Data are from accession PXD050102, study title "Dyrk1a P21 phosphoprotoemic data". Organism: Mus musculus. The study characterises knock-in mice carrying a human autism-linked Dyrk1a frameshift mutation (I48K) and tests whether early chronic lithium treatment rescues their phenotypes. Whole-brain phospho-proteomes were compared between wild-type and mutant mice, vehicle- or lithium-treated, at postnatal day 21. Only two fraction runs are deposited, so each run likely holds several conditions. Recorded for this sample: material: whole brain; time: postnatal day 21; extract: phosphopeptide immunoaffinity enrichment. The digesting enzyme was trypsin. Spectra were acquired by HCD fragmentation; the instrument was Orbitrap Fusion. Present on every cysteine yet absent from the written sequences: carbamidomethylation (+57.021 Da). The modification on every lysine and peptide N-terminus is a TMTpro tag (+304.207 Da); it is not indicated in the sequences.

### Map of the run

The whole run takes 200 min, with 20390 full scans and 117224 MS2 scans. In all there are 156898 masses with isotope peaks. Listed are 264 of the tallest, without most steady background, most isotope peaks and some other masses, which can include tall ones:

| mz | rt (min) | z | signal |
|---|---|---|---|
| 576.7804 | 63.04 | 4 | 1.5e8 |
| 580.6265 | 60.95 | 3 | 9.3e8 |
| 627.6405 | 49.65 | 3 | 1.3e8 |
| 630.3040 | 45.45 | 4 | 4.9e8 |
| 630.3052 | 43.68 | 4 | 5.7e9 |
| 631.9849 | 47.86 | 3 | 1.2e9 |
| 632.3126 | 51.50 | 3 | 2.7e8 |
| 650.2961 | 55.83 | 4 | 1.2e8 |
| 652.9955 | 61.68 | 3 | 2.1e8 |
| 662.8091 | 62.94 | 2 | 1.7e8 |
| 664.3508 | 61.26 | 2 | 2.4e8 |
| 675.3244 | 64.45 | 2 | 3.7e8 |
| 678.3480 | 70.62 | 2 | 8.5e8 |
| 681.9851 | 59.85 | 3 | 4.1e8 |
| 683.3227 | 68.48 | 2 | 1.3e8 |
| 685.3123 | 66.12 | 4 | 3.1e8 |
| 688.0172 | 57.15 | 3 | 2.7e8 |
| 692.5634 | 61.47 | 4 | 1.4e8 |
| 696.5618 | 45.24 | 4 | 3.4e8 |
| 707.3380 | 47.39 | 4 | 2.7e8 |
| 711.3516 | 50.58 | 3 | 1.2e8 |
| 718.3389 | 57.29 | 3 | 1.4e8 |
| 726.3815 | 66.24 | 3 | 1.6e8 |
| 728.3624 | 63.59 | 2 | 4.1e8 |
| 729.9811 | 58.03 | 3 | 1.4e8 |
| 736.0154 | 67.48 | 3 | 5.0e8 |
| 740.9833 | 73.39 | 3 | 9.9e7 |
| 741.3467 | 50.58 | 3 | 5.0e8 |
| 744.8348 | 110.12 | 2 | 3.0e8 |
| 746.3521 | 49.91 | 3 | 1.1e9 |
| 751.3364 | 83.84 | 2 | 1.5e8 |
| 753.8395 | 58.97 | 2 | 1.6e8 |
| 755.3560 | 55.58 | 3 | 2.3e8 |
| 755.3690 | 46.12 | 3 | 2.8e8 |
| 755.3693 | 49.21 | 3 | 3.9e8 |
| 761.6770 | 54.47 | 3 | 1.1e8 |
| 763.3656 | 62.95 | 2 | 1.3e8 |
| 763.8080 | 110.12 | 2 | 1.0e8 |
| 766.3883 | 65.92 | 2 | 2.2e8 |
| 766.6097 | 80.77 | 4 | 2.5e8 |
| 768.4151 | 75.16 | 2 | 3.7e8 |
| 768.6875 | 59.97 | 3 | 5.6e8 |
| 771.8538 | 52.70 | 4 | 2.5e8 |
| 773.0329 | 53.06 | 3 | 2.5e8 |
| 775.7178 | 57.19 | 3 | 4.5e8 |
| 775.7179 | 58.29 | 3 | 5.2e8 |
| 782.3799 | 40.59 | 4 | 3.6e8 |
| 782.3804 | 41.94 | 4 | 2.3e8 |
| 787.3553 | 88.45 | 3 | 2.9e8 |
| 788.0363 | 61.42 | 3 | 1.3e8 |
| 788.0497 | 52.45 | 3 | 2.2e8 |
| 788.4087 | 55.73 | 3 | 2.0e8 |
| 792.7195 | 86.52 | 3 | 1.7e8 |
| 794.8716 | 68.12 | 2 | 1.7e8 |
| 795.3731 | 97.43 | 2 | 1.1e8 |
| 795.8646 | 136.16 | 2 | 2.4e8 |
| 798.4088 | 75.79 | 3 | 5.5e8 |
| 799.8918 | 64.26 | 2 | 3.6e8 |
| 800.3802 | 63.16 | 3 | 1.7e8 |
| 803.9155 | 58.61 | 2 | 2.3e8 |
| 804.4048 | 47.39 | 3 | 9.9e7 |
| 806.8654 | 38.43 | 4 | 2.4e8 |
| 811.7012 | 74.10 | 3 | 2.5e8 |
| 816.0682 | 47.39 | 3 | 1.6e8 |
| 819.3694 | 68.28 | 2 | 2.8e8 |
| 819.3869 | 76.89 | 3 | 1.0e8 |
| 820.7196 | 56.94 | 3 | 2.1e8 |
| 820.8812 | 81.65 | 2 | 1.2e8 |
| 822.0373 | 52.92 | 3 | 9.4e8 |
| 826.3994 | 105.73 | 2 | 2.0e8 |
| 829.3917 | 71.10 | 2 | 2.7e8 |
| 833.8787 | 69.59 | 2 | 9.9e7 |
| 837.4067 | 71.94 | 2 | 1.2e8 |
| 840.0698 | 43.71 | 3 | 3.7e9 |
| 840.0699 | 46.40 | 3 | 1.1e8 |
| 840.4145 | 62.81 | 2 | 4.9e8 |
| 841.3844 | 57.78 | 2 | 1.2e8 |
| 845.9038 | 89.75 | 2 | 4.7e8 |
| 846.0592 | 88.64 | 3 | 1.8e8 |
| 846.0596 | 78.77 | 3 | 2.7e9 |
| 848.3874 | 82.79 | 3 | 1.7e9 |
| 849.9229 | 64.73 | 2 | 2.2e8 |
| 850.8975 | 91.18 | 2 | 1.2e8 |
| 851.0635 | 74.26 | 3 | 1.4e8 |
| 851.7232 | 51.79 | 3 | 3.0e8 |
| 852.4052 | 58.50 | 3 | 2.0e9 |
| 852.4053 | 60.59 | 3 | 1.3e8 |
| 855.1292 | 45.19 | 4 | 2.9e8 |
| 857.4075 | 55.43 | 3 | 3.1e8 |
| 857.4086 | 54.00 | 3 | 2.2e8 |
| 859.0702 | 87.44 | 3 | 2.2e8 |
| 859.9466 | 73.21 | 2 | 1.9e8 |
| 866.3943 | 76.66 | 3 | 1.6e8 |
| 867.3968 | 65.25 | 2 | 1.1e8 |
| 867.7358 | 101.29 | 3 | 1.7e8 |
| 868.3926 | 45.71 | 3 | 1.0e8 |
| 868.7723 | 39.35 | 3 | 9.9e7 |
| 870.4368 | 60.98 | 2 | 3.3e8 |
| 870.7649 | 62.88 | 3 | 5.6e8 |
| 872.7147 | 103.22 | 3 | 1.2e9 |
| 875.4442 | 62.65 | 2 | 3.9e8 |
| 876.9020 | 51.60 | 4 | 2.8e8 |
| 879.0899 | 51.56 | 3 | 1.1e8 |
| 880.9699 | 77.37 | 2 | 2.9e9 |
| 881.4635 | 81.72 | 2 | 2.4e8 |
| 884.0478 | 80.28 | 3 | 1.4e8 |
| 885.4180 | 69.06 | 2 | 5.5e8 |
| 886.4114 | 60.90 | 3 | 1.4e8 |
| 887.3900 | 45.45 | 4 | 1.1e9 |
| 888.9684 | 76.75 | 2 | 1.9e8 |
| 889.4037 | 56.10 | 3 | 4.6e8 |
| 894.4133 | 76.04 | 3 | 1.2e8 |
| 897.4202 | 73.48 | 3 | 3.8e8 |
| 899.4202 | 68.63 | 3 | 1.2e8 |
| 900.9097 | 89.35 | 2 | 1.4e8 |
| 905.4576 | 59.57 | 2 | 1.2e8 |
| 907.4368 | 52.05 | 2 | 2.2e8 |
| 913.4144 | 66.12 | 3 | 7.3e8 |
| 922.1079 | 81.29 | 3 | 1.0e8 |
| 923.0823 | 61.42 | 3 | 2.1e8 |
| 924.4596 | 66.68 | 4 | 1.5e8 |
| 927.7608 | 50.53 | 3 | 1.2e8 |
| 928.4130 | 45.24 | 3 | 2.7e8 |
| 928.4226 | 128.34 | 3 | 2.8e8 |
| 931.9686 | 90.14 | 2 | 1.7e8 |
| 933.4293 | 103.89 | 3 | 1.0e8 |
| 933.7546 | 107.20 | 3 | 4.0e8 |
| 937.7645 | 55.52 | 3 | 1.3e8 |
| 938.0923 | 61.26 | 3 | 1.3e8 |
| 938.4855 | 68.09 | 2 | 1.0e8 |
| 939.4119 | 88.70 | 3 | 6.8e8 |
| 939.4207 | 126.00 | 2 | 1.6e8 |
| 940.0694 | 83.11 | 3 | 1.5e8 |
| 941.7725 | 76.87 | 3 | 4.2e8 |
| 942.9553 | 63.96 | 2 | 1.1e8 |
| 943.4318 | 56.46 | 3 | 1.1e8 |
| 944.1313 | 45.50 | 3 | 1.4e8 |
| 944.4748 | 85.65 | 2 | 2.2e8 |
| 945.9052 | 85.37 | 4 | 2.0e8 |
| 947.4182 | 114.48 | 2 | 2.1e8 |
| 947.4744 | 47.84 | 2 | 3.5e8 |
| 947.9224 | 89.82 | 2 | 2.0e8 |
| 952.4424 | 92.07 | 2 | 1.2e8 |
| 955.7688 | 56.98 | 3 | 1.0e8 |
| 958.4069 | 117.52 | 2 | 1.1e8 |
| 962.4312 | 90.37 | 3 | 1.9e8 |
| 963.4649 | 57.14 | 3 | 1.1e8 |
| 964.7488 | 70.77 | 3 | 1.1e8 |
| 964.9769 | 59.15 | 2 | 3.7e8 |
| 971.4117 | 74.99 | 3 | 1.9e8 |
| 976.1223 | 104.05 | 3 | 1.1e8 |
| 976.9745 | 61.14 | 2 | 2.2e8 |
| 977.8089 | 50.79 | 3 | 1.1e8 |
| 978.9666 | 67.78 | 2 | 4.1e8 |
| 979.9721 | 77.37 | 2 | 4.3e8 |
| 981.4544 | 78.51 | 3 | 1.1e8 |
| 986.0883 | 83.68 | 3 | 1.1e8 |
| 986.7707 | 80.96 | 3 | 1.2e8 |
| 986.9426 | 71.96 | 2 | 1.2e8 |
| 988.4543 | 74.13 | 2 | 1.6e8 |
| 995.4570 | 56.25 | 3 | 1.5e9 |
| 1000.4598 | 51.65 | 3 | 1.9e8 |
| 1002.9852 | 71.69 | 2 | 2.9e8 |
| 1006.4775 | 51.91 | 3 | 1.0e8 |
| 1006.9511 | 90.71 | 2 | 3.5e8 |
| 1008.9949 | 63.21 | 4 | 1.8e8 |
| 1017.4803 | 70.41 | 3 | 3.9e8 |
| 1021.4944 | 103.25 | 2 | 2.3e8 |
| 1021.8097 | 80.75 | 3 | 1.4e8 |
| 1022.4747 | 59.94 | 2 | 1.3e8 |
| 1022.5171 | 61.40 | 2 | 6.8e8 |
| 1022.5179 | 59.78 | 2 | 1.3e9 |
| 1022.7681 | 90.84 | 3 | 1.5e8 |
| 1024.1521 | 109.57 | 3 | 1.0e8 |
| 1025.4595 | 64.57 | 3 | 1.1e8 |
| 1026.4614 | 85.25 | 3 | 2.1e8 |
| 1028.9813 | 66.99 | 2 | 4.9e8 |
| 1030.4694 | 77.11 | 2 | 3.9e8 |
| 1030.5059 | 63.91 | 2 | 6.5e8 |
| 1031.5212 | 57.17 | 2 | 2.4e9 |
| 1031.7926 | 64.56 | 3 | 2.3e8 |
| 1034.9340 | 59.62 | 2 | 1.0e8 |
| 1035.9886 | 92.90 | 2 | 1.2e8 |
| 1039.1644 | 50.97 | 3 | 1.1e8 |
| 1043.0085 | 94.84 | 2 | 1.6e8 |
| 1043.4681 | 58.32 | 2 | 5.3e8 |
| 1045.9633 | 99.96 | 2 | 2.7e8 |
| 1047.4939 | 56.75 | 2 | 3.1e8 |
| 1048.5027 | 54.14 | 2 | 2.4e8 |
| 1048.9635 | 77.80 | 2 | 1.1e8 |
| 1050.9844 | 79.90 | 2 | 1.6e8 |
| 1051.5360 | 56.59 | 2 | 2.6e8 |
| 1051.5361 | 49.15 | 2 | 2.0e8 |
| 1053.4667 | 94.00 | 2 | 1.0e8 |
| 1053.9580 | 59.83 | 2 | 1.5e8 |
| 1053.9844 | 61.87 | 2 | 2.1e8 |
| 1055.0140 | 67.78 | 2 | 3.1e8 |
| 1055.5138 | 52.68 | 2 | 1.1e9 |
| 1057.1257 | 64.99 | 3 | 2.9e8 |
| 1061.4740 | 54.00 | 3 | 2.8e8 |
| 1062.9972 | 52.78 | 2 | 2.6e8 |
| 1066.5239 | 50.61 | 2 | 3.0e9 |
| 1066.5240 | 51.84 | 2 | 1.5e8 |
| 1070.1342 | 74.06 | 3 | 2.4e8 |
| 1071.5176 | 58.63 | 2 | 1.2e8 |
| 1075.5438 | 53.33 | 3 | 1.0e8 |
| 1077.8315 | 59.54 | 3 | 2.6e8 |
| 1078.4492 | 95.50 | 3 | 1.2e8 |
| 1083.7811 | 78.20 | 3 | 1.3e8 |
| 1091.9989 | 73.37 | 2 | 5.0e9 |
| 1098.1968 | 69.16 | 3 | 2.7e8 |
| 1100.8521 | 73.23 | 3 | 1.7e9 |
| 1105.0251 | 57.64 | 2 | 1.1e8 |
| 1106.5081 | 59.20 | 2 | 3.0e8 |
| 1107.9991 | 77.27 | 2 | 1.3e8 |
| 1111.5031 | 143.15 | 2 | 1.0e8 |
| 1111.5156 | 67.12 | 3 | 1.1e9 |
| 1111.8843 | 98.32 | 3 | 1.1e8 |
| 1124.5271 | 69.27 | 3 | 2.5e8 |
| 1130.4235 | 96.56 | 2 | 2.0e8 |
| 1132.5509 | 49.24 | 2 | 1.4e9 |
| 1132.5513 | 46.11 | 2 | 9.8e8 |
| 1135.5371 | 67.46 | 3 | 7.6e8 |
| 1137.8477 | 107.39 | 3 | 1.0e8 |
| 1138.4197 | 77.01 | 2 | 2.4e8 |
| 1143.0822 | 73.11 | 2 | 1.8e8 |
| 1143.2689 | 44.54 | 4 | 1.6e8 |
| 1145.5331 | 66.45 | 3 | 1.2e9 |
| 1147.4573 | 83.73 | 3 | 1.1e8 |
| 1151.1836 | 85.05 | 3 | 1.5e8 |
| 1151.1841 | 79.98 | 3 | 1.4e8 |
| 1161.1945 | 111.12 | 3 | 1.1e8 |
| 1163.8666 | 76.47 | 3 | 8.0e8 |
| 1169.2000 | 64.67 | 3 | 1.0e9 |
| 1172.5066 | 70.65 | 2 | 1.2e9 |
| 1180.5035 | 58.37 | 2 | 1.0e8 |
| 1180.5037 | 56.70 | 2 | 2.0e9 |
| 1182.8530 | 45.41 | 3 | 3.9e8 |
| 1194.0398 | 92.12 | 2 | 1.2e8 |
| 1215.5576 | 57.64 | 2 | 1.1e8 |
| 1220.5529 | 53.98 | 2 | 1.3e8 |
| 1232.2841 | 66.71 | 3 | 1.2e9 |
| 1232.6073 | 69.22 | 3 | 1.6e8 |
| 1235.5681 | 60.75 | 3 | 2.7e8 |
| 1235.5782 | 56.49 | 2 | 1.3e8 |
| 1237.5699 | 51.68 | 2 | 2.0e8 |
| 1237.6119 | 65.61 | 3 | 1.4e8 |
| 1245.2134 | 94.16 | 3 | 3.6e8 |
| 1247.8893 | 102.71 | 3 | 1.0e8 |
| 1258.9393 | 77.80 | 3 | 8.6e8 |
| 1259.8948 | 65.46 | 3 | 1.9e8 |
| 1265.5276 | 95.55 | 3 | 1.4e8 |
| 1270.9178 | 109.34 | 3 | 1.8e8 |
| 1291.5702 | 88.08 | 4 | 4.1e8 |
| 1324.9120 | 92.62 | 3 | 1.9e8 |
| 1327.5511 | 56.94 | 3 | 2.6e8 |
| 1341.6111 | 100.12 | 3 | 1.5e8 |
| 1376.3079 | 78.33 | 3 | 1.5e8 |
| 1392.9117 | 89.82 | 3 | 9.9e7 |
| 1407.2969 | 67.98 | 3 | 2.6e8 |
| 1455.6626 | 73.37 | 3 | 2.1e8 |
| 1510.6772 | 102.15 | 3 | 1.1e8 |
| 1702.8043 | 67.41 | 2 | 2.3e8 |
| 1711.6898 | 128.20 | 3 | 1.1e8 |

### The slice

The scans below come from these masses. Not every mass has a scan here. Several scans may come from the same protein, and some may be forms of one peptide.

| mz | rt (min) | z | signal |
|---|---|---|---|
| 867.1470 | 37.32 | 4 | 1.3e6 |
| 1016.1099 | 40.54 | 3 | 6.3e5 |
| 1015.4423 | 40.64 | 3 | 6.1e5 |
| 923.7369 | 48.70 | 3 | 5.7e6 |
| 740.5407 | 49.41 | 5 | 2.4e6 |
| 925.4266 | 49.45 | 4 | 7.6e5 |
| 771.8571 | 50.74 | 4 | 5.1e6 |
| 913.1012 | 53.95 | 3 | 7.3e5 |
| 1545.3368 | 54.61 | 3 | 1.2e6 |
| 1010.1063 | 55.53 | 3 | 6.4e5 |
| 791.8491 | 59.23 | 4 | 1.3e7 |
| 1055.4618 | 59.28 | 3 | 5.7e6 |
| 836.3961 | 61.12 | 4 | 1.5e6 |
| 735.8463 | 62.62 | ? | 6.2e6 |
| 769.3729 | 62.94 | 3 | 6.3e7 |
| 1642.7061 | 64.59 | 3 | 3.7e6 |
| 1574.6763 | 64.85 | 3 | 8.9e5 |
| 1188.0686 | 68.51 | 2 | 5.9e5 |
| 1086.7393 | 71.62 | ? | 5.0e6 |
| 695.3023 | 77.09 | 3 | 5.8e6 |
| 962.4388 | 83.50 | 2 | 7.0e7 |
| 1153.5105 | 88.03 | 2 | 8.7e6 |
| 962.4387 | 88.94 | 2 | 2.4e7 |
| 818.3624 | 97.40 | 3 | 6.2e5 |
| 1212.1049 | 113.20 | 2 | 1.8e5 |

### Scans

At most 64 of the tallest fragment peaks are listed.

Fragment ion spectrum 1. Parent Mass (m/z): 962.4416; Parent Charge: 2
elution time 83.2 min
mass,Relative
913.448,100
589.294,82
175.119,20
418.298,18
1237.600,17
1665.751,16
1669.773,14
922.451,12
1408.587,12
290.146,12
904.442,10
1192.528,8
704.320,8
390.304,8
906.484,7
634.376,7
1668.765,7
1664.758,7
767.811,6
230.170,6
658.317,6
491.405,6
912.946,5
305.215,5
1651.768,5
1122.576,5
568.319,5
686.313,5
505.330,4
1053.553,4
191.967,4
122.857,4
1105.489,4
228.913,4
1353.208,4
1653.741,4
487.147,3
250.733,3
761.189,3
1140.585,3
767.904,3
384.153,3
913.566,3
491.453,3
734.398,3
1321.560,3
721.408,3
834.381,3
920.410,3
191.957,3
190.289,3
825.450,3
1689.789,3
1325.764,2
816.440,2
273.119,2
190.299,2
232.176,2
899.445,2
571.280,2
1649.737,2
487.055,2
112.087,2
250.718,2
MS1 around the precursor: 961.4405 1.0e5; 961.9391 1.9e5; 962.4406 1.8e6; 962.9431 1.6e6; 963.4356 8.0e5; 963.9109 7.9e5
Ion assignments:
175.119,y1 +R
290.146,y2 +D
589.294,y5 +GLE
704.320,y6 +D
418.298,b1 +I
505.330,b2 +S
634.376,b3 +E
721.408,b4 +S
906.484,b6 +GQ
1053.553,b7 +F
273.119,y2-NH3
571.280,y5-H2O
686.313,y6-H2O
920.410,y8-H3PO4
1105.489,y10-H3PO4
1192.528,y11-H3PO4
1321.560,y12-H3PO4
1408.587,y13-H3PO4
1122.576,b8-H3PO4
1237.600,b9-H3PO4
1651.768,b13-H3PO4
390.304,a1
913.448,precursor-H3PO4++
112.087,imm. R-NH3
305.215,intact tag
Peptide candidates:
#1 ISESGQFS[Phospho]DGLEDR (99%)
Protein: Transmembrane protein 163 (Tmem163, Q8C996)

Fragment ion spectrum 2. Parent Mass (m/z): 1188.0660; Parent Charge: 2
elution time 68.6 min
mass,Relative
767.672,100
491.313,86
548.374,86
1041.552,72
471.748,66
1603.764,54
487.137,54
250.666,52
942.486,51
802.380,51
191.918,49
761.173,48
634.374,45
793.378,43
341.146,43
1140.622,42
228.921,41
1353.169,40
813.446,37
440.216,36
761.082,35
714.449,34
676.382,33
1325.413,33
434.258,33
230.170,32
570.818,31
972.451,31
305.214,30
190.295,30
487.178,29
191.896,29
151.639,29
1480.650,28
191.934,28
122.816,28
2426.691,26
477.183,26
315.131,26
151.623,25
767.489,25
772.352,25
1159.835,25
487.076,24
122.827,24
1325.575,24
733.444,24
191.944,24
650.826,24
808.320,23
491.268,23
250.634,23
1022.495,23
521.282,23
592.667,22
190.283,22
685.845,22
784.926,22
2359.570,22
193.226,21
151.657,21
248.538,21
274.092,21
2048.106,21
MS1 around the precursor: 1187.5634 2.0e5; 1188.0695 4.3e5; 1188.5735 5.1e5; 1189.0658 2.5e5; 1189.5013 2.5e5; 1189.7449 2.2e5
Ion assignments:
772.352,y7
434.258,b1 +E
676.382,b3 +EI
813.446,b4 +H
942.486,b5 +E
1041.552,b6 +V
1140.622,b7 +V
1603.764,b11
802.380,b11++
972.451,b14++ +PEN
315.131,y3-H2O
793.378,b11-H2O++
341.146,internal PEN
440.216,internal PENV
305.214,intact tag
Peptide candidates:
#1 EEIHEVVCSSEPENVQAD (90%)
Protein: Receptor-type tyrosine-protein phosphatase zeta (Ptprz1, B9EKR1)

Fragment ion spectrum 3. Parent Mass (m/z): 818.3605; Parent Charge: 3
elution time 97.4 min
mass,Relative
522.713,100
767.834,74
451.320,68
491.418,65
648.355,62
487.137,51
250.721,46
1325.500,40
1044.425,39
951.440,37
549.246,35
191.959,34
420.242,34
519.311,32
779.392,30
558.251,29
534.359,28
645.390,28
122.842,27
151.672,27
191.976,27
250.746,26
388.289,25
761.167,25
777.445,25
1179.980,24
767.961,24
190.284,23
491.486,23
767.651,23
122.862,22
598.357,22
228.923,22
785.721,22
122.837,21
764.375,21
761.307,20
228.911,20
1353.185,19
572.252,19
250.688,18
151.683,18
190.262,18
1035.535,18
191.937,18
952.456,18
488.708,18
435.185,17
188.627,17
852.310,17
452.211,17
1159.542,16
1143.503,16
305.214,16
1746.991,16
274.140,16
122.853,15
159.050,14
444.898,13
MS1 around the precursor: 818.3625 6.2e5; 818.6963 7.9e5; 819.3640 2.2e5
Ion assignments: -
Peptide candidates: no reliable match

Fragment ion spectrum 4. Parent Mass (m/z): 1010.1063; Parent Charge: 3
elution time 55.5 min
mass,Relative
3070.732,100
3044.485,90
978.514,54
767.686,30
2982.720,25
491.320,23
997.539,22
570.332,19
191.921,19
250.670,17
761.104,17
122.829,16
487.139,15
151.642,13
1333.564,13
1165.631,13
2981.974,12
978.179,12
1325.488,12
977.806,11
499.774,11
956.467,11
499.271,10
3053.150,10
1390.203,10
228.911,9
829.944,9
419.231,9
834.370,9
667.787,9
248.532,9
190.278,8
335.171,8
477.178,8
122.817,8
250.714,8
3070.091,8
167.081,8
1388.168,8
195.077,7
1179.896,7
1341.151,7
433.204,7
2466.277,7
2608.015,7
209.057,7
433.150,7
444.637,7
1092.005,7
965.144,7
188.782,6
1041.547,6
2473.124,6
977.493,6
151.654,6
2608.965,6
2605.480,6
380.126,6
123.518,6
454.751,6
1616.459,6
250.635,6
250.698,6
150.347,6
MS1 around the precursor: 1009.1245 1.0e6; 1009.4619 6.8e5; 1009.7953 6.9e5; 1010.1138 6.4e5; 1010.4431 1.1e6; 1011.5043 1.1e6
Ion assignments:
433.204,y3 +EER
570.332,b3 +GHA
997.539,b8
499.271,b8++
1165.631,b10 +PA
1333.564,y12-H3PO4
419.231,b6-H2O++
454.751,b7-H2O++
499.774,b8++ 13C
Peptide candidates:
#1 GHAPSTAAPAPS[Phospho]PAPMS[Phospho]SSVQSDEER (15%)
#2 GHAPSTAAPAPS[Phospho]PAPMSS[Phospho]SVQSDEER (15%)
#3 GHAPSTAAPAPS[Phospho]PAPMSSS[Phospho]VQSDEER (15%)
#4 GHAPSTAAPAPS[Phospho]PAPMSSSVQS[Phospho]DEER (10%)
#5 other (45%)
These differ only in where the modification sits.
Protein: Transmembrane protein 163 (Tmem163, Q8C996), if the peptide is right

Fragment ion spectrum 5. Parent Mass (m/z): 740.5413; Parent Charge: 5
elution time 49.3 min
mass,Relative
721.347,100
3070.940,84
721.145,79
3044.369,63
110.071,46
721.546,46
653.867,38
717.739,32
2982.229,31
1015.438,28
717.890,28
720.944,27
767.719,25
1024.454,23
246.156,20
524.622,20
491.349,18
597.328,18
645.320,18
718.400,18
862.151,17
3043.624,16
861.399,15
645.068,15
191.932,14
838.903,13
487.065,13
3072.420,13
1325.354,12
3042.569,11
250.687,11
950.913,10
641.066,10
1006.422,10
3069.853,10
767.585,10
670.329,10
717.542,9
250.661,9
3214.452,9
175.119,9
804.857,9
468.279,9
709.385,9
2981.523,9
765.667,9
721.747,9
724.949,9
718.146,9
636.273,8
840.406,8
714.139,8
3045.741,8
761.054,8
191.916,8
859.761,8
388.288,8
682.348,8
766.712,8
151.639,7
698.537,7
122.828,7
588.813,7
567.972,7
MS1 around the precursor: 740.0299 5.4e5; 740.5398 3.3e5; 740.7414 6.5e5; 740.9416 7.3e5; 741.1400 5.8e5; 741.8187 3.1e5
Ion assignments:
175.119,y1 +R
246.156,y2 +A
597.328,y7++
653.867,y8++ +L
717.890,y9++ +Q
524.622,y10+++ +H
859.761,y18+++
468.279,b1 +Y
840.406,b4 +QED
588.813,y7-NH3++
709.385,y9-NH3++
1024.454,b6-H3PO4
804.857,b11-H3PO4++
950.913,b13-H3PO4++
1015.438,b14-H3PO4++
720.944,precursor-H3PO4^5
110.071,imm. H
721.145,precursor-H3PO4^5 13C
721.347,precursor-H3PO4^5 13C2
721.546,precursor-H3PO4^5 13C3
Peptide candidates:
#1 YQEDS[Phospho]DPERSDYEEHQLQKEEEAR (65%)
#2 YQEDSDPERS[Phospho]DYEEHQLQKEEEAR (25%)
These differ only in where the modification sits.
Protein: RNA demethylase ALKBH5 (Alkbh5, Q3TSG4)

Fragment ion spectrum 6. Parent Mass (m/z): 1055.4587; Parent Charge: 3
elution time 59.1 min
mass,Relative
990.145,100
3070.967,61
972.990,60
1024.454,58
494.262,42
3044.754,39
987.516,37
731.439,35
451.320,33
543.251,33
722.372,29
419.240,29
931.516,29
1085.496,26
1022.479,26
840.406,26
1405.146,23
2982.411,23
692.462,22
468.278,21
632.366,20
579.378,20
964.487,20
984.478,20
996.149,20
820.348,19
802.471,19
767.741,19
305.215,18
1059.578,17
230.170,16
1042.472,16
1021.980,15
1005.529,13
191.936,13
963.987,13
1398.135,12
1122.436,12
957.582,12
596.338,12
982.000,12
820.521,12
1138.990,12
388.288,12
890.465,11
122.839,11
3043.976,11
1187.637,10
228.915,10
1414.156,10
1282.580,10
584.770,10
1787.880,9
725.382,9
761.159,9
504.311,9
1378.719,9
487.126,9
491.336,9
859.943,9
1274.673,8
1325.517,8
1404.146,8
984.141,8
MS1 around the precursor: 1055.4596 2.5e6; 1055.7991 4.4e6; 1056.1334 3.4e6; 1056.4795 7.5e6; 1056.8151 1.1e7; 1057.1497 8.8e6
Ion assignments:
451.320,y1 +K
579.378,y2 +Q
692.462,y3 +L
820.521,y4 +Q
957.582,y5 +H
1378.719,y8 +YEE
1021.980,y13++
468.278,b1 +Y
596.338,b2 +Q
725.382,b3 +E
840.406,b4 +D
1122.436,b6 +S[Phospho]D
859.943,y11-H3PO4++
972.990,y13-H3PO4++
1024.454,b6-H3PO4
305.215,intact tag
1022.479,y13++ 13C
Peptide candidates:
#1 YQEDS[Phospho]DPERS[Phospho]DYEEHQLQK (99%)
Protein: RNA demethylase ALKBH5 (Alkbh5, Q3TSG4)

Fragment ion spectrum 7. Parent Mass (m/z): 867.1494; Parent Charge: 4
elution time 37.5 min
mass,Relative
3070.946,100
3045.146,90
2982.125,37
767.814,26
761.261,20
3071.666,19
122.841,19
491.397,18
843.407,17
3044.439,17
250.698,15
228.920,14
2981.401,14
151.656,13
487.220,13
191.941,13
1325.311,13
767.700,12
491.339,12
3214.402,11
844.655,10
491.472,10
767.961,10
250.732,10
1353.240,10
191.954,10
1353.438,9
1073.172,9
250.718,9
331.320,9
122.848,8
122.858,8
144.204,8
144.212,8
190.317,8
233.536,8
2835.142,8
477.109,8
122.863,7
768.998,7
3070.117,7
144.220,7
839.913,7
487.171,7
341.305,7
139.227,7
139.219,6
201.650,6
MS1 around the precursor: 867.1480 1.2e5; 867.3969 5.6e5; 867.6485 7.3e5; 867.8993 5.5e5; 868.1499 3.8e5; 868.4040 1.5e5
Ion assignments: -
Peptide candidates: no reliable match

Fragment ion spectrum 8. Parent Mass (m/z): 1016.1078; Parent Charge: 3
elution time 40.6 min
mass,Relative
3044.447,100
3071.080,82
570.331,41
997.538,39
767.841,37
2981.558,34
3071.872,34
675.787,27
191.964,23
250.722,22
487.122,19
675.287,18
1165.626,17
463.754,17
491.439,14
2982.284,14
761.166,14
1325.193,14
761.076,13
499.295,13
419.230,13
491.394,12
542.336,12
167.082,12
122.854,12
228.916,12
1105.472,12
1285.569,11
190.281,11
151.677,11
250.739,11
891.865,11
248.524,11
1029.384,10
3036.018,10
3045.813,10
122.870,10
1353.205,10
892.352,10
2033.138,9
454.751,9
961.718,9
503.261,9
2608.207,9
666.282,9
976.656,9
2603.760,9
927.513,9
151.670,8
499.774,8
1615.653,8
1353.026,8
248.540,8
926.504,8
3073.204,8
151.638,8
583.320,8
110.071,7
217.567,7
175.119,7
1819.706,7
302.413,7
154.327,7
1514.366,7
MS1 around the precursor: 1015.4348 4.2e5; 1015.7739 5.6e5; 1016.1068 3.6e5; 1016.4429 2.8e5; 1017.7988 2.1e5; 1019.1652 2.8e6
Ion assignments:
175.119,y1 +R
1029.384,y8
499.295,b2 +GH
570.331,b3 +A
926.504,b7
463.754,b7++
997.538,b8 +A
1165.626,b10 +PA
583.320,b10++
1105.472,y10-H3PO4
675.287,y12-H3PO4++
419.230,b6-H2O++
454.751,b7-H2O++
542.336,a3
110.071,imm. H
675.787,y12-H3PO4++ 13C
927.513,b7 13C
Peptide candidates:
#1 GHAPSTAAPAPS[Phospho]PAPM[Oxidation]SSSVQS[Phospho]DEER with an M+2 precursor (50%)
#2 GHAPSTAAPAPS[Phospho]PAPM[Oxidation]SSS[Phospho]VQSDEER with an M+2 precursor (25%)
#3 GHAPSTAAPAPS[Phospho]PAPM[Oxidation]SS[Phospho]SVQSDEER with an M+2 precursor (5%)
#4 GHAPSTAAPAPS[Phospho]PAPM[Oxidation]S[Phospho]SSVQSDEER with an M+2 precursor (5%)
These differ only in where the modification sits.
Protein: Transmembrane protein 163 (Tmem163, Q8C996)

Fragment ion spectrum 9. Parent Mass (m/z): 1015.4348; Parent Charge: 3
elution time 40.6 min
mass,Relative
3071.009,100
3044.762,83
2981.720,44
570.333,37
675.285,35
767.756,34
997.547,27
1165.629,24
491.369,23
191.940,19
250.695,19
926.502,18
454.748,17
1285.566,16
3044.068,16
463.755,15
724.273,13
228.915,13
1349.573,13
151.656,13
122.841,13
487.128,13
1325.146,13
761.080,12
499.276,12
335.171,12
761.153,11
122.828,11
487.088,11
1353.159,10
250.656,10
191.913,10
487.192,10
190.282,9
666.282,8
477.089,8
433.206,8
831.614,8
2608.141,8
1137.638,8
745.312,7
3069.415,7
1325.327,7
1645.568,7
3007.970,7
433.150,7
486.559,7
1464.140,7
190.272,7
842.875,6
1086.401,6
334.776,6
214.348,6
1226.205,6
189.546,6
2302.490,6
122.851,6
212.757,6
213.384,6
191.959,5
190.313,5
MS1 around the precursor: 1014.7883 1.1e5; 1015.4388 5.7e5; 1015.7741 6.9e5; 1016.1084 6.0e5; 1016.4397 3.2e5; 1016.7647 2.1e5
Ion assignments:
433.206,y3 +EER
724.273,y12++
570.333,b3 +GHA
926.502,b7
463.755,b7++
997.547,b8 +A
499.276,b8++
1165.629,b10 +PA
745.312,y6-H3PO4
1349.573,y12-H3PO4
675.285,y12-H3PO4++
454.748,b7-H2O++
1137.638,a10
433.150,internal PAPS[Phospho]
Peptide candidates:
#1 GHAPSTAAPAPS[Phospho]PAPM[Oxidation]SSSVQS[Phospho]DEER (45%)
#2 GHAPSTAAPAPS[Phospho]PAPM[Oxidation]SS[Phospho]SVQSDEER (15%)
#3 GHAPSTAAPAPS[Phospho]PAPM[Oxidation]S[Phospho]SSVQSDEER (15%)
#4 GHAPSTAAPAPS[Phospho]PAPM[Oxidation]SSS[Phospho]VQSDEER (15%)
These differ only in where the modification sits.
Protein: Transmembrane protein 163 (Tmem163, Q8C996)

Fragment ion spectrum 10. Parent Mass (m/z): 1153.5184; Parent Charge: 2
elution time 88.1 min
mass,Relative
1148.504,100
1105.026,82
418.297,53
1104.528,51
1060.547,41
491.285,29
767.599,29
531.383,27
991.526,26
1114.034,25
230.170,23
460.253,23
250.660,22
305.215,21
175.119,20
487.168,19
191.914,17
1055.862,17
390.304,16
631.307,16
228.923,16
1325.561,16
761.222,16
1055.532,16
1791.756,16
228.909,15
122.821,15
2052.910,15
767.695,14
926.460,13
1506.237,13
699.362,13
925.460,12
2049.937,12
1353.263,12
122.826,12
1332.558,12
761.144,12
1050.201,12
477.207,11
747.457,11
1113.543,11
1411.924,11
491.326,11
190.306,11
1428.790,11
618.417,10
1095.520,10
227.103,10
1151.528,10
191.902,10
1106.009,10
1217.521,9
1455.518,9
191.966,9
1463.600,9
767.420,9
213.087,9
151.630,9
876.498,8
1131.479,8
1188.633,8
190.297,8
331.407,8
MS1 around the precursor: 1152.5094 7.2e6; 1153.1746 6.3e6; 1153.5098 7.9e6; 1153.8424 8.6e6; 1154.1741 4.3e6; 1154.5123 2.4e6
Ion assignments:
175.119,y1 +R
631.307,y5
1148.504,y9
418.297,b1 +I
531.383,b2 +I
618.417,b3 +S
747.457,b4 +E
876.498,b5 +E
991.526,b6 +D
1131.479,y9-NH3
1217.521,y10-H3PO4
1332.558,y11-H3PO4
1060.547,b7-H3PO4
390.304,a1
1104.528,precursor-H3PO4++
305.215,intact tag
1105.026,precursor-H3PO4++ 13C
Peptide candidates:
#1 IISEEDS[Phospho]PPYCPETER (99%)
Protein: Isoform 7 of Dystonin (Dst, Q91ZU6-8) (or a close relative)

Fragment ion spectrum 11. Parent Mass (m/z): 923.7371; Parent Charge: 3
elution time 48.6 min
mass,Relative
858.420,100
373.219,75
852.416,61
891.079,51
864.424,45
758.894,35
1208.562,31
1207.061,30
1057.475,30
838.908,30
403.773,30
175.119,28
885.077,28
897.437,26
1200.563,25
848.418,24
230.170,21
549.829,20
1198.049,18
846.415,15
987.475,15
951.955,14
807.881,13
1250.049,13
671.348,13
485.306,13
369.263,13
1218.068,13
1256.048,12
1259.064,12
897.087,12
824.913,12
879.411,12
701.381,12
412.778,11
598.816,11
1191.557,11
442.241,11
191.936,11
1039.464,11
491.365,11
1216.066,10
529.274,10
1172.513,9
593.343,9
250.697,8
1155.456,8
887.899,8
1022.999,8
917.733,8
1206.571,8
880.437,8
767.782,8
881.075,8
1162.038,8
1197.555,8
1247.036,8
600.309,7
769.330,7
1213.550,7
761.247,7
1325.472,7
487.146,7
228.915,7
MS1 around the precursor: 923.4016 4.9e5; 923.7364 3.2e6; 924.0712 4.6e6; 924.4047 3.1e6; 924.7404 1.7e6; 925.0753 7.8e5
Ion assignments:
175.119,y1 +R
373.219,y3 +PT
769.330,y7
1155.456,y10 +CPE
369.263,b1++ +K
598.816,b4++ +S[Phospho]YE
807.881,b8++
887.899,b9++ +C
442.241,y4-H3PO4
529.274,y5-H3PO4
600.309,y6-H3PO4
671.348,y7-H3PO4
897.437,y9-H3PO4
1057.475,y10-H3PO4
1172.513,y11-H3PO4
403.773,b2-H3PO4++
485.306,b3-H3PO4++
549.829,b4-H3PO4++
593.343,b5-H3PO4++
701.381,b7-H3PO4++
758.894,b8-H3PO4++
838.908,b9-H3PO4++
951.955,b11-H3PO4++
987.475,b12-H3PO4++
1022.999,b13-H3PO4++
891.079,precursor-H3PO4+++
917.733,precursor-H2O+++
Peptide candidates:
#1 KS[Phospho]YESSEDCPEAASS[Phospho]PTR (98%)
Protein: RNA demethylase ALKBH5 (Alkbh5, Q3TSG4)

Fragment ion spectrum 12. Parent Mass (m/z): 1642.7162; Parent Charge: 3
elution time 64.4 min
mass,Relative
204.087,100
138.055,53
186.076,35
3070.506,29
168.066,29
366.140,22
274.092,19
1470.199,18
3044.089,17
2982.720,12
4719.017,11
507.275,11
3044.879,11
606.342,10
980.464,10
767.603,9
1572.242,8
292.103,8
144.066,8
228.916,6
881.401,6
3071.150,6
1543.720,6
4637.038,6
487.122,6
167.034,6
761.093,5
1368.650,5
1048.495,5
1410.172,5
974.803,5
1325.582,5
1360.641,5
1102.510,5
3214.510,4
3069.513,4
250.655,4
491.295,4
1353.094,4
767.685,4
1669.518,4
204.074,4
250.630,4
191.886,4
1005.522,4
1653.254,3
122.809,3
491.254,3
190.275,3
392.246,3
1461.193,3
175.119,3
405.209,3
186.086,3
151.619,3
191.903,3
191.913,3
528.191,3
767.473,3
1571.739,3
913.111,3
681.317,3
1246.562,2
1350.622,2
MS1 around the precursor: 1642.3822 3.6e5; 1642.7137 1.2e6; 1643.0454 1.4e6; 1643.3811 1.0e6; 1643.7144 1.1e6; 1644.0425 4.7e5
Ion assignments:
175.119,y1 +R
405.209,y3 +TE
681.317,y5 +FE
881.401,y7 +AE
980.464,y8 +V
392.246,b1 +S
507.275,b2 +D
606.342,b3 +V
1005.522,b7
138.055,HexNAc fragment oxonium
144.066,HexNAc fragment oxonium
168.066,HexNAc-2H2O oxonium
186.076,HexNAc-H2O oxonium
204.087,HexNAc oxonium
274.092,NeuAc-H2O oxonium
292.103,NeuAc oxonium
366.140,HexHexNAc oxonium
528.191,Hex2HexNAc oxonium
1368.650,Y0++
1470.199,Y1++
1571.739,Y2++
1572.242,Y2++ 13C
Peptide candidates:
#1 SDVPNTSPNSTSQHVAEFETER carrying about 2190 Da of N-glycan of unsettled composition (90%)
Protein: Receptor-type tyrosine-protein phosphatase zeta (Ptprz1, B9EKR1)

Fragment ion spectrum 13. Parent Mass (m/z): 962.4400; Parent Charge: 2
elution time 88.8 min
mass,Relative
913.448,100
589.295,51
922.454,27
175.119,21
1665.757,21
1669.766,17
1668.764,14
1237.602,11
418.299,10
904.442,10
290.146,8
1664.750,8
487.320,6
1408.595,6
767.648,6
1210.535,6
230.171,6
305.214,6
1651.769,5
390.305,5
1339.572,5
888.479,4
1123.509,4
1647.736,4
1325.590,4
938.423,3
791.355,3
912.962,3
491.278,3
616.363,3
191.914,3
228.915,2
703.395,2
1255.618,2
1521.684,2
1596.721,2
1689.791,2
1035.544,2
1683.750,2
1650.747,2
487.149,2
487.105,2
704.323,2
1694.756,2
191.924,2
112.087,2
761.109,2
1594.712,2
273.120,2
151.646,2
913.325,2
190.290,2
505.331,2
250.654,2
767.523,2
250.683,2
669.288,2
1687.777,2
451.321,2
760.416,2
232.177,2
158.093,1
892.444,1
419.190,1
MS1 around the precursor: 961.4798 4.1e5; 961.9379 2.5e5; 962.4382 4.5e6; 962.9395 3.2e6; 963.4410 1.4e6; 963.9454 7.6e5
Same precursor as scan 1, but 6 min later. A modification may sit on another residue here, which would move the fragments between the two sites. Recurring here: that scan's b1, y1, y2, y5 and y6.
Ion assignments:
175.119,y1 +R
290.146,y2 +D
419.190,y3 +E
589.295,y5 +GL
704.323,y6 +D
791.355,y7 +S
938.423,y8 +F
1123.509,y10 +GQ
1210.535,y11 +S
1339.572,y12 +E
418.299,b1 +I
158.093,y1-NH3
273.120,y2-NH3
1408.595,y13-H3PO4
487.320,b2-H3PO4
616.363,b3-H3PO4
703.395,b4-H3PO4
760.416,b5-H3PO4
888.479,b6-H3PO4
1035.544,b7-H3PO4
1237.602,b9-H3PO4
1651.769,b13-H3PO4
390.305,a1
913.448,precursor-H3PO4++
112.087,imm. R-NH3
305.214,intact tag
Peptide candidates:
#1 IS[Phospho]ESGQFSDGLEDR (98%)
Protein: Transmembrane protein 163 (Tmem163, Q8C996)

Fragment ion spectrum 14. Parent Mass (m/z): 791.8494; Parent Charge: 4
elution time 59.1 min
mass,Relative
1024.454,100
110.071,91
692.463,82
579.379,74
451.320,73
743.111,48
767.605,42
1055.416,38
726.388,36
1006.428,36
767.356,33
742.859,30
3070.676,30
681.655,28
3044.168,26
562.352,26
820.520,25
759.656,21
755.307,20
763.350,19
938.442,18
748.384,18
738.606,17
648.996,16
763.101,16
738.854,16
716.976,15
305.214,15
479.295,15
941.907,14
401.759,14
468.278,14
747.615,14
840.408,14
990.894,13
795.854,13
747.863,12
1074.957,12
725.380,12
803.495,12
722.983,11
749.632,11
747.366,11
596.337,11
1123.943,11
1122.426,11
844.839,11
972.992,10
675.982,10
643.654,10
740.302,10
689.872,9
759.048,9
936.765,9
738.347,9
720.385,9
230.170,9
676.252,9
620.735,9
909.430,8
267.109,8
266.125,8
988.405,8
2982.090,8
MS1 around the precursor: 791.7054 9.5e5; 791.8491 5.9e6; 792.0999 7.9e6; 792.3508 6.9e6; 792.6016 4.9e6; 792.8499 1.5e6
Same neutral mass as scan 6, at another charge and at about the same time. The peaks in common include scan 6's b2, b3, b4, b6, y1, y2, y3 and y4.
Ion assignments:
451.320,y1 +K
579.379,y2 +Q
692.463,y3 +L
820.520,y4 +Q
479.295,y5++ +H
689.872,y8++ +YEE
681.655,y13+++
468.278,b1 +Y
596.337,b2 +Q
725.380,b3 +E
840.408,b4 +D
1122.426,b6 +S[Phospho]D
562.352,y2-NH3
803.495,y4-NH3
972.992,y13-H3PO4++
909.430,b5-H3PO4
1024.454,b6-H3PO4
844.839,b11-H3PO4++
990.894,b13-H3PO4++
1055.416,b14-H3PO4++
1123.943,b15-H3PO4++
767.356,precursor-H3PO4++++
266.125,internal HQ
267.109,internal EH
110.071,imm. H
305.214,intact tag
767.605,precursor-H3PO4++++ 13C
Peptide candidates:
#1 YQEDS[Phospho]DPERS[Phospho]DYEEHQLQK (99%)
Protein: RNA demethylase ALKBH5 (Alkbh5, Q3TSG4)

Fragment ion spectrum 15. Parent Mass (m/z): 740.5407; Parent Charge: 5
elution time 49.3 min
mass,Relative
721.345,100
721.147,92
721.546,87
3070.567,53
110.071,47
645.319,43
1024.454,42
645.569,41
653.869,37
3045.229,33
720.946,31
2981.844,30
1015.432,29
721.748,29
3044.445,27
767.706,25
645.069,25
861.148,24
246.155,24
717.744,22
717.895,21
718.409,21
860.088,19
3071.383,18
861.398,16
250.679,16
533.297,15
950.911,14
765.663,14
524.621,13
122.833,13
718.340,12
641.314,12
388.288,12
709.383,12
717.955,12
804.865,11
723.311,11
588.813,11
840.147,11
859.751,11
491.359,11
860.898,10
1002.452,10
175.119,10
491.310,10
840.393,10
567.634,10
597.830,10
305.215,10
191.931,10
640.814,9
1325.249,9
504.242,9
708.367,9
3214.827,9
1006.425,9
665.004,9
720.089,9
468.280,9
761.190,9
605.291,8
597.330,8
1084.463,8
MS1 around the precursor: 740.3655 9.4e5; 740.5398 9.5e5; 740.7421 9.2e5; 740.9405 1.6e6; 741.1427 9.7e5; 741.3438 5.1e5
Relative to scan 14, the neutral mass is about 534.30 Da heavier. The peaks in common include that scan's b1 and b4. Moved by the same mass, divided by the ion's charge: that scan's y13+++ to 859.751 (y18+++ here).
Ion assignments:
175.119,y1 +R
246.155,y2 +A
504.242,y4 +EE
533.297,y6++ +KE
597.330,y7++ +Q
653.869,y8++ +L
717.895,y9++ +Q
524.621,y10+++ +H
567.634,y11+++ +E
665.004,y13+++ +YE
859.751,y18+++
468.280,b1 +Y
840.393,b4 +QED
588.813,y7-NH3++
709.383,y9-NH3++
1024.454,b6-H3PO4
804.865,b11-H3PO4++
950.911,b13-H3PO4++
1015.432,b14-H3PO4++
720.946,precursor-H3PO4^5
110.071,imm. H
305.215,intact tag
597.830,y7++ 13C
721.147,precursor-H3PO4^5 13C
721.345,precursor-H3PO4^5 13C2
721.546,precursor-H3PO4^5 13C3
860.088,y18+++ 13C
Peptide candidates:
#1 YQEDS[Phospho]DPERSDYEEHQLQKEEEAR (85%)
#2 YQEDSDPERS[Phospho]DYEEHQLQKEEEAR (15%)
These differ only in where the modification sits.
Protein: RNA demethylase ALKBH5 (Alkbh5, Q3TSG4)

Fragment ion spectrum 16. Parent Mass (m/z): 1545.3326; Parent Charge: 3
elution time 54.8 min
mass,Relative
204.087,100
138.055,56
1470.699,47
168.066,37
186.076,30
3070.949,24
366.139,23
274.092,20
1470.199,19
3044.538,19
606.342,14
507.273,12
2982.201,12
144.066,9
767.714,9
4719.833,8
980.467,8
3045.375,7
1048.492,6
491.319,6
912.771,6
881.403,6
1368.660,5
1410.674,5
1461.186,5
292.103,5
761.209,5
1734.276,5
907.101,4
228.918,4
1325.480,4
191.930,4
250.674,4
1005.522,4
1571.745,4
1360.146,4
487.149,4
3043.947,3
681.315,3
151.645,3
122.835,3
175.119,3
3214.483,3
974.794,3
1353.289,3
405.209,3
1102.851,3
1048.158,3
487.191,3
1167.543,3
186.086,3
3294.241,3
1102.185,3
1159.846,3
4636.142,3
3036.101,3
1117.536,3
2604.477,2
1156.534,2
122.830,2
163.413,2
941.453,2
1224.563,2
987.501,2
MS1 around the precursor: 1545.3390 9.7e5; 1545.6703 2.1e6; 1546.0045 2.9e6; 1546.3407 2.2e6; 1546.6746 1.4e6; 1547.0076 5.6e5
Ion assignments:
175.119,y1 +R
405.209,y3 +TE
681.315,y5 +FE
881.403,y7 +AE
980.467,y8 +V
1117.536,y9 +H
507.273,b2 +SD
606.342,b3 +V
1005.522,b7
987.501,b7-H2O
138.055,HexNAc fragment oxonium
144.066,HexNAc fragment oxonium
168.066,HexNAc-2H2O oxonium
186.076,HexNAc-H2O oxonium
204.087,HexNAc oxonium
274.092,NeuAc-H2O oxonium
292.103,NeuAc oxonium
366.139,HexHexNAc oxonium
912.771,Y0+++
1048.158,Y2+++
1102.185,Y3+++
1368.660,Y0++
1470.199,Y1++
1571.745,Y2++
1048.492,Y2+++ 13C
1470.699,Y1++ 13C
Peptide candidates:
#1 SDVPNTSPNSTSQHVAEFETER plus an N-glycan near 1898 Da; its composition is open (90%)
Protein: Receptor-type tyrosine-protein phosphatase zeta (Ptprz1, B9EKR1)

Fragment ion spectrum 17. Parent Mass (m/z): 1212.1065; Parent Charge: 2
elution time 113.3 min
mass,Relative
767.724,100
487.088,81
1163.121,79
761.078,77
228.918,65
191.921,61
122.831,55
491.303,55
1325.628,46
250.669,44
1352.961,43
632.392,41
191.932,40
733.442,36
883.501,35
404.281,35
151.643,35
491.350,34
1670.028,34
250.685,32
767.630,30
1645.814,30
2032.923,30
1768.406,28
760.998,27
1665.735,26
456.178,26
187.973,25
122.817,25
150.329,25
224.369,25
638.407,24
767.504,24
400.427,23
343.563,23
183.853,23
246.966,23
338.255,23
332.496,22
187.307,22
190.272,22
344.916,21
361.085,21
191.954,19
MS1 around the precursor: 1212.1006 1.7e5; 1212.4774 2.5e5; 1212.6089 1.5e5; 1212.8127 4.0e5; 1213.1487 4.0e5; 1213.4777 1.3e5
Ion assignments:
883.501,y8
404.281,b1 +V
632.392,b3 +LD
733.442,b4 +T
1163.121,precursor-H3PO4++
Peptide candidates:
#1 VLDTPLS[Phospho]EGDEPTTLPAQR (60%)
#2 other (40%)
Protein: Spectrin beta chain (Sptb, Q3UGX2), if the peptide is right

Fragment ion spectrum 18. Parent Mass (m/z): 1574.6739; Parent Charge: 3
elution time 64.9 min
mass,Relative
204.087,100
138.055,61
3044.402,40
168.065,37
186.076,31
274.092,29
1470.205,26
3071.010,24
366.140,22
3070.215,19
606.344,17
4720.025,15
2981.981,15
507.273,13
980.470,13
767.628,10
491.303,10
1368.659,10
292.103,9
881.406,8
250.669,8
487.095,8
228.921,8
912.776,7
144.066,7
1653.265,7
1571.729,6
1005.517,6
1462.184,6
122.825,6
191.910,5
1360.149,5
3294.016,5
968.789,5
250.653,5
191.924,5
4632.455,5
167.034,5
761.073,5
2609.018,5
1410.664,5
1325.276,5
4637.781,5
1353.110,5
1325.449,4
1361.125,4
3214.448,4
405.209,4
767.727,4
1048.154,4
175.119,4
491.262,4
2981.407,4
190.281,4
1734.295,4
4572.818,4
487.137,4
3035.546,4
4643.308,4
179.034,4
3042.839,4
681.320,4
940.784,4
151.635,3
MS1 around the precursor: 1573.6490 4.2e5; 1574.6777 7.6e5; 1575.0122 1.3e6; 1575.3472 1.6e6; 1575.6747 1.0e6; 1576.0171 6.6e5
Ion assignments:
175.119,y1 +R
405.209,y3 +TE
681.320,y5 +FE
881.406,y7 +AE
980.470,y8 +V
507.273,b2 +SD
606.344,b3 +V
1005.517,b7
138.055,HexNAc fragment oxonium
144.066,HexNAc fragment oxonium
168.065,HexNAc-2H2O oxonium
186.076,HexNAc-H2O oxonium
204.087,HexNAc oxonium
274.092,NeuAc-H2O oxonium
292.103,NeuAc oxonium
366.140,HexHexNAc oxonium
912.776,Y0+++
1048.154,Y2+++
1368.659,Y0++
1470.205,Y1++
1571.729,Y2++
Peptide candidates:
#1 SDVPNTSPNSTSQHVAEFETER carrying about 1986 Da of N-glycan of unsettled composition (90%)
Protein: Receptor-type tyrosine-protein phosphatase zeta (Ptprz1, B9EKR1)

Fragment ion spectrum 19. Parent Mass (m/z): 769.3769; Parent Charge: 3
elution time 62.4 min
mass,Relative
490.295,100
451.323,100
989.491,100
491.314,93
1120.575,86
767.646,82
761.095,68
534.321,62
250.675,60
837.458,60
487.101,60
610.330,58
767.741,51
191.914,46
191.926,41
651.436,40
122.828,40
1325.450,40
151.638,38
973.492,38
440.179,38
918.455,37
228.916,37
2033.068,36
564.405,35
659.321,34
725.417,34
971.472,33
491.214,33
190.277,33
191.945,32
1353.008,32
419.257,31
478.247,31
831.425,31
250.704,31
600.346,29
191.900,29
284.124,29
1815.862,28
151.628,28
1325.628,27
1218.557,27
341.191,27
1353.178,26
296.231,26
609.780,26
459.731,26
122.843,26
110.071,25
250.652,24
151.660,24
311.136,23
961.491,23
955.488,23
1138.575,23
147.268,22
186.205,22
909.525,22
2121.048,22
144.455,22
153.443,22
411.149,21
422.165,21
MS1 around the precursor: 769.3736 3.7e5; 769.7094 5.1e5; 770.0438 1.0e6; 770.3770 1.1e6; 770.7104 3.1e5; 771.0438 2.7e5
Ion assignments:
451.323,y1 +K
564.405,y2 +L
651.436,y3 +S
909.525,y5 +EE
659.321,y9++
419.257,b1 +N
490.295,b2 +A
831.425,b5 +PED
918.455,b6 +S
989.491,b7 +A
610.330,y9-H3PO4++
971.472,b7-H2O
961.491,a7
Peptide candidates:
#1 NAPEDSAPSGS[Phospho]EESLK (60%)
#2 NAPEDSAPS[Phospho]GSEESLK (40%)
These differ only in where the modification sits.
Protein: Receptor-type tyrosine-protein phosphatase zeta (Ptprz1, B9EKR1)

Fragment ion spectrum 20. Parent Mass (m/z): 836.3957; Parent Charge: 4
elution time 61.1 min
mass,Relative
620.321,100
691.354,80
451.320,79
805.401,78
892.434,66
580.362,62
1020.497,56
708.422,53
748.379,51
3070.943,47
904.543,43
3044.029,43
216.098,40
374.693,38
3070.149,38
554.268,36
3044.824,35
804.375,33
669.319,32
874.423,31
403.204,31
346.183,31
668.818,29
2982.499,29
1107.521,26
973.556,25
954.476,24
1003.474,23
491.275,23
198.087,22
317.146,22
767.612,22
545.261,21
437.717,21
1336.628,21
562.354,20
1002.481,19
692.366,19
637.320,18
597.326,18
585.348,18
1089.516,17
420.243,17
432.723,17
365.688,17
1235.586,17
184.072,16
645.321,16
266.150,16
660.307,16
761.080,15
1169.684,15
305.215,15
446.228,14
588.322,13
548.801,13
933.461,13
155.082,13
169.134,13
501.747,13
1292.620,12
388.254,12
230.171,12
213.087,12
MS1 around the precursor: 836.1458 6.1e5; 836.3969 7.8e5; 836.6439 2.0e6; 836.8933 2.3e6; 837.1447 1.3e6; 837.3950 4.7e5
Ion assignments:
451.320,y1 +K
637.320,y15+++
420.243,b1 +D
491.275,b2 +A
588.322,b3 +P
660.307,b9++
874.423,b13++
1003.474,y16-NH3++
305.215,intact tag
Peptide candidates:
#1 DAPRDDGCQISDIHVTGESEDMSAK with an M+1 precursor (65%)
#2 other (35%)
Protein: Isoform 7 of Dystonin (Dst, Q91ZU6-8) (or a close relative), if the peptide is right

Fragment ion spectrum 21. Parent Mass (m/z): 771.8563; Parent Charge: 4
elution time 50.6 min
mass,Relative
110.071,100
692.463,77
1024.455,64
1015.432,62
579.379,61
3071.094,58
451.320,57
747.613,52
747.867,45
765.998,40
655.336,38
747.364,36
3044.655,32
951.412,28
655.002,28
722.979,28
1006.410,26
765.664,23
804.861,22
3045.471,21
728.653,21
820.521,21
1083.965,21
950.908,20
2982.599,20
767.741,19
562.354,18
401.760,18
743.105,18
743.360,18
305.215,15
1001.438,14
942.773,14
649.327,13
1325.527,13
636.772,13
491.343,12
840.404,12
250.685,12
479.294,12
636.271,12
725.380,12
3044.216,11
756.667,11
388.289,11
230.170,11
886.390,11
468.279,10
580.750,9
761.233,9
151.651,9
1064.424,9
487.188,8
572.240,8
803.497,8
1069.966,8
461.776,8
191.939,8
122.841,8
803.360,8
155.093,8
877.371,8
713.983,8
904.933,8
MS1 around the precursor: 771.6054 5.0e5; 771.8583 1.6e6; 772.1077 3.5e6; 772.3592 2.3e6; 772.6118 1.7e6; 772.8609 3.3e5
Compared with scan 6, this peptide measures about 79.96 Da lighter. Shared peaks include scan 6's b1, b3, b4, y1, y2, y3 and y4.
Ion assignments:
451.320,y1 +K
579.379,y2 +Q
692.463,y3 +L
820.521,y4 +Q
479.294,y5++ +H
655.002,y13+++
468.279,b1 +Y
725.380,b3 +QE
840.404,b4 +D
1064.424,b14++
562.354,y2-NH3
803.497,y4-NH3
1024.455,b6-H3PO4
804.861,b11-H3PO4++
886.390,b12-H3PO4++
950.908,b13-H3PO4++
1015.432,b14-H3PO4++
1083.965,b15-H3PO4++
747.364,precursor-H3PO4++++
110.071,imm. H
305.215,intact tag
655.336,y13+++ 13C
747.613,precursor-H3PO4++++ 13C
747.867,precursor-H3PO4++++ 13C2
951.412,b13-H3PO4++ 13C
Peptide candidates:
#1 YQEDS[Phospho]DPERSDYEEHQLQK (85%)
#2 YQEDSDPERS[Phospho]DYEEHQLQK (10%)
These differ only in where the modification sits.
Protein: RNA demethylase ALKBH5 (Alkbh5, Q3TSG4)

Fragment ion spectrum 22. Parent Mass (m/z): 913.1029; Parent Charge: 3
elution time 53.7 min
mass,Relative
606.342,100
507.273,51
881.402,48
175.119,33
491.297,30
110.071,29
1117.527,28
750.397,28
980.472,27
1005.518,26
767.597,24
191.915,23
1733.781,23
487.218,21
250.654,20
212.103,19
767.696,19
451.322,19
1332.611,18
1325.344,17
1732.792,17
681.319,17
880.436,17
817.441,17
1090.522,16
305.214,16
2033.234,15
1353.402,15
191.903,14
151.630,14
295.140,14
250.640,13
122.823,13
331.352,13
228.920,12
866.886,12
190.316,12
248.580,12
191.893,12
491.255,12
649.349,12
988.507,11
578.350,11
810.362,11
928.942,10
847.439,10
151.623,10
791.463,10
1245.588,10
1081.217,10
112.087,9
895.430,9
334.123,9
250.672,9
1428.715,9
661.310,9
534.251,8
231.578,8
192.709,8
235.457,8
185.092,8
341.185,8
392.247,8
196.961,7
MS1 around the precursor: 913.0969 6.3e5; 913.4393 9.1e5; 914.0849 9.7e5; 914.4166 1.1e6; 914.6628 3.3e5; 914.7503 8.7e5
Ion assignments:
175.119,y1 +R
534.251,y4 +ETE
681.319,y5 +F
810.362,y6 +E
881.402,y7 +A
980.472,y8 +V
1117.527,y9 +H
1245.588,y10 +Q
1332.611,y11 +S
1732.792,y15
866.886,y15++
392.247,b1 +S
507.273,b2 +D
606.342,b3 +V
817.441,b5 +PN
1005.518,b7 +TS
928.942,b15++
578.350,a3
185.092,internal SP
212.103,internal PN
110.071,imm. H
112.087,imm. R-NH3
305.214,intact tag
1733.781,y15 13C
Peptide candidates:
#1 SDVPNTSPN[Deamidated]STSQHVAEFETER (85%)
#2 other (15%)
Protein: Receptor-type tyrosine-protein phosphatase zeta (Ptprz1, B9EKR1)

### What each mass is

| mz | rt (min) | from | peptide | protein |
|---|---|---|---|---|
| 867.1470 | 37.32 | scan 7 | unknown | - |
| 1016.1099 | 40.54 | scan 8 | GHAPSTAAPAPS[Phospho]PAPM[Oxidation]SSSVQS[Phospho]DEER with an M+2 precursor (site uncertain) | Tmem163 |
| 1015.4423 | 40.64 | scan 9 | GHAPSTAAPAPS[Phospho]PAPM[Oxidation]SSSVQS[Phospho]DEER (site uncertain) | Tmem163 |
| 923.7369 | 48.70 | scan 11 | KS[Phospho]YESSEDCPEAASS[Phospho]PTR | Alkbh5 |
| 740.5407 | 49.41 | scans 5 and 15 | YQEDS[Phospho]DPERSDYEEHQLQKEEEAR (site uncertain) | Alkbh5 |
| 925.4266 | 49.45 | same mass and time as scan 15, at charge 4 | YQEDS[Phospho]DPERSDYEEHQLQKEEEAR (site uncertain) | Alkbh5 |
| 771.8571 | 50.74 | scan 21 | YQEDS[Phospho]DPERSDYEEHQLQK (site uncertain) | Alkbh5 |
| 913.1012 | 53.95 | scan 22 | SDVPNTSPN[Deamidated]STSQHVAEFETER | Ptprz1 |
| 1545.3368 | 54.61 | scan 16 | SDVPNTSPNSTSQHVAEFETER carrying about 1898 Da of N-glycan of unsettled composition | Ptprz1 |
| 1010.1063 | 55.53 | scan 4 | GHAPSTAAPAPS[Phospho]PAPMS[Phospho]SSVQSDEER (only a guess) | Tmem163, if the peptide is right |
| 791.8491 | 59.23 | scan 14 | YQEDS[Phospho]DPERS[Phospho]DYEEHQLQK | Alkbh5 |
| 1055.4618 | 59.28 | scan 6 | YQEDS[Phospho]DPERS[Phospho]DYEEHQLQK | Alkbh5 |
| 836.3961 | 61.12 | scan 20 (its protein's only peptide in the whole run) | DAPRDDGCQISDIHVTGESEDMSAK with an M+1 precursor (uncertain) | Dst (or a close relative), if the peptide is right (rests on one peptide) |
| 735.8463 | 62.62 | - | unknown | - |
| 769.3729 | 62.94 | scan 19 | NAPEDSAPSGS[Phospho]EESLK (site uncertain) | Ptprz1 |
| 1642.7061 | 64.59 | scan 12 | SDVPNTSPNSTSQHVAEFETER plus an N-glycan near 2190 Da; its composition is open | Ptprz1 |
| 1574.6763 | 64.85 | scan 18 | SDVPNTSPNSTSQHVAEFETER, glycosylated (about 1986 Da of glycan, composition uncertain) | Ptprz1 |
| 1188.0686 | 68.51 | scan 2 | EEIHEVVCSSEPENVQAD | Ptprz1 |
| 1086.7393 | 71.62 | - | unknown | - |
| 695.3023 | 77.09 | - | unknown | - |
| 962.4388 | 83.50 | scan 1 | ISESGQFS[Phospho]DGLEDR | Tmem163 |
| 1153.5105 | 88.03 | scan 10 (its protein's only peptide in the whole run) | IISEEDS[Phospho]PPYCPETER | Dst (or a close relative) (rests on one peptide) |
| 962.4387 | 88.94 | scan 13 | IS[Phospho]ESGQFSDGLEDR | Tmem163 |
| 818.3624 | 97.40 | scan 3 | unknown | - |
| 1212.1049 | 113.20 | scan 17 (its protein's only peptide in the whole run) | VLDTPLS[Phospho]EGDEPTTLPAQR (uncertain) | Sptb, if the peptide is right (rests on one peptide) |

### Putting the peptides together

- Scans 1, 8, 9 and 13: 2 peptides of Transmembrane protein 163 (Tmem163, Q8C996). These scans cover residues 24-49 and 53-66 of its 288 residues. Scan 4 may belong here too.
- Scans 2, 12, 16, 18, 19 and 22: 3 peptides of Receptor-type tyrosine-protein phosphatase zeta (Ptprz1, B9EKR1). These scans cover residues 304-321, 493-514 and 637-652 of its 2312 residues.
- Scans 5, 6, 11, 14, 15 and 21: 3 peptides of RNA demethylase ALKBH5 (Alkbh5, Q3TSG4). These scans cover residues 61-84 and 371-388 of its 395 residues.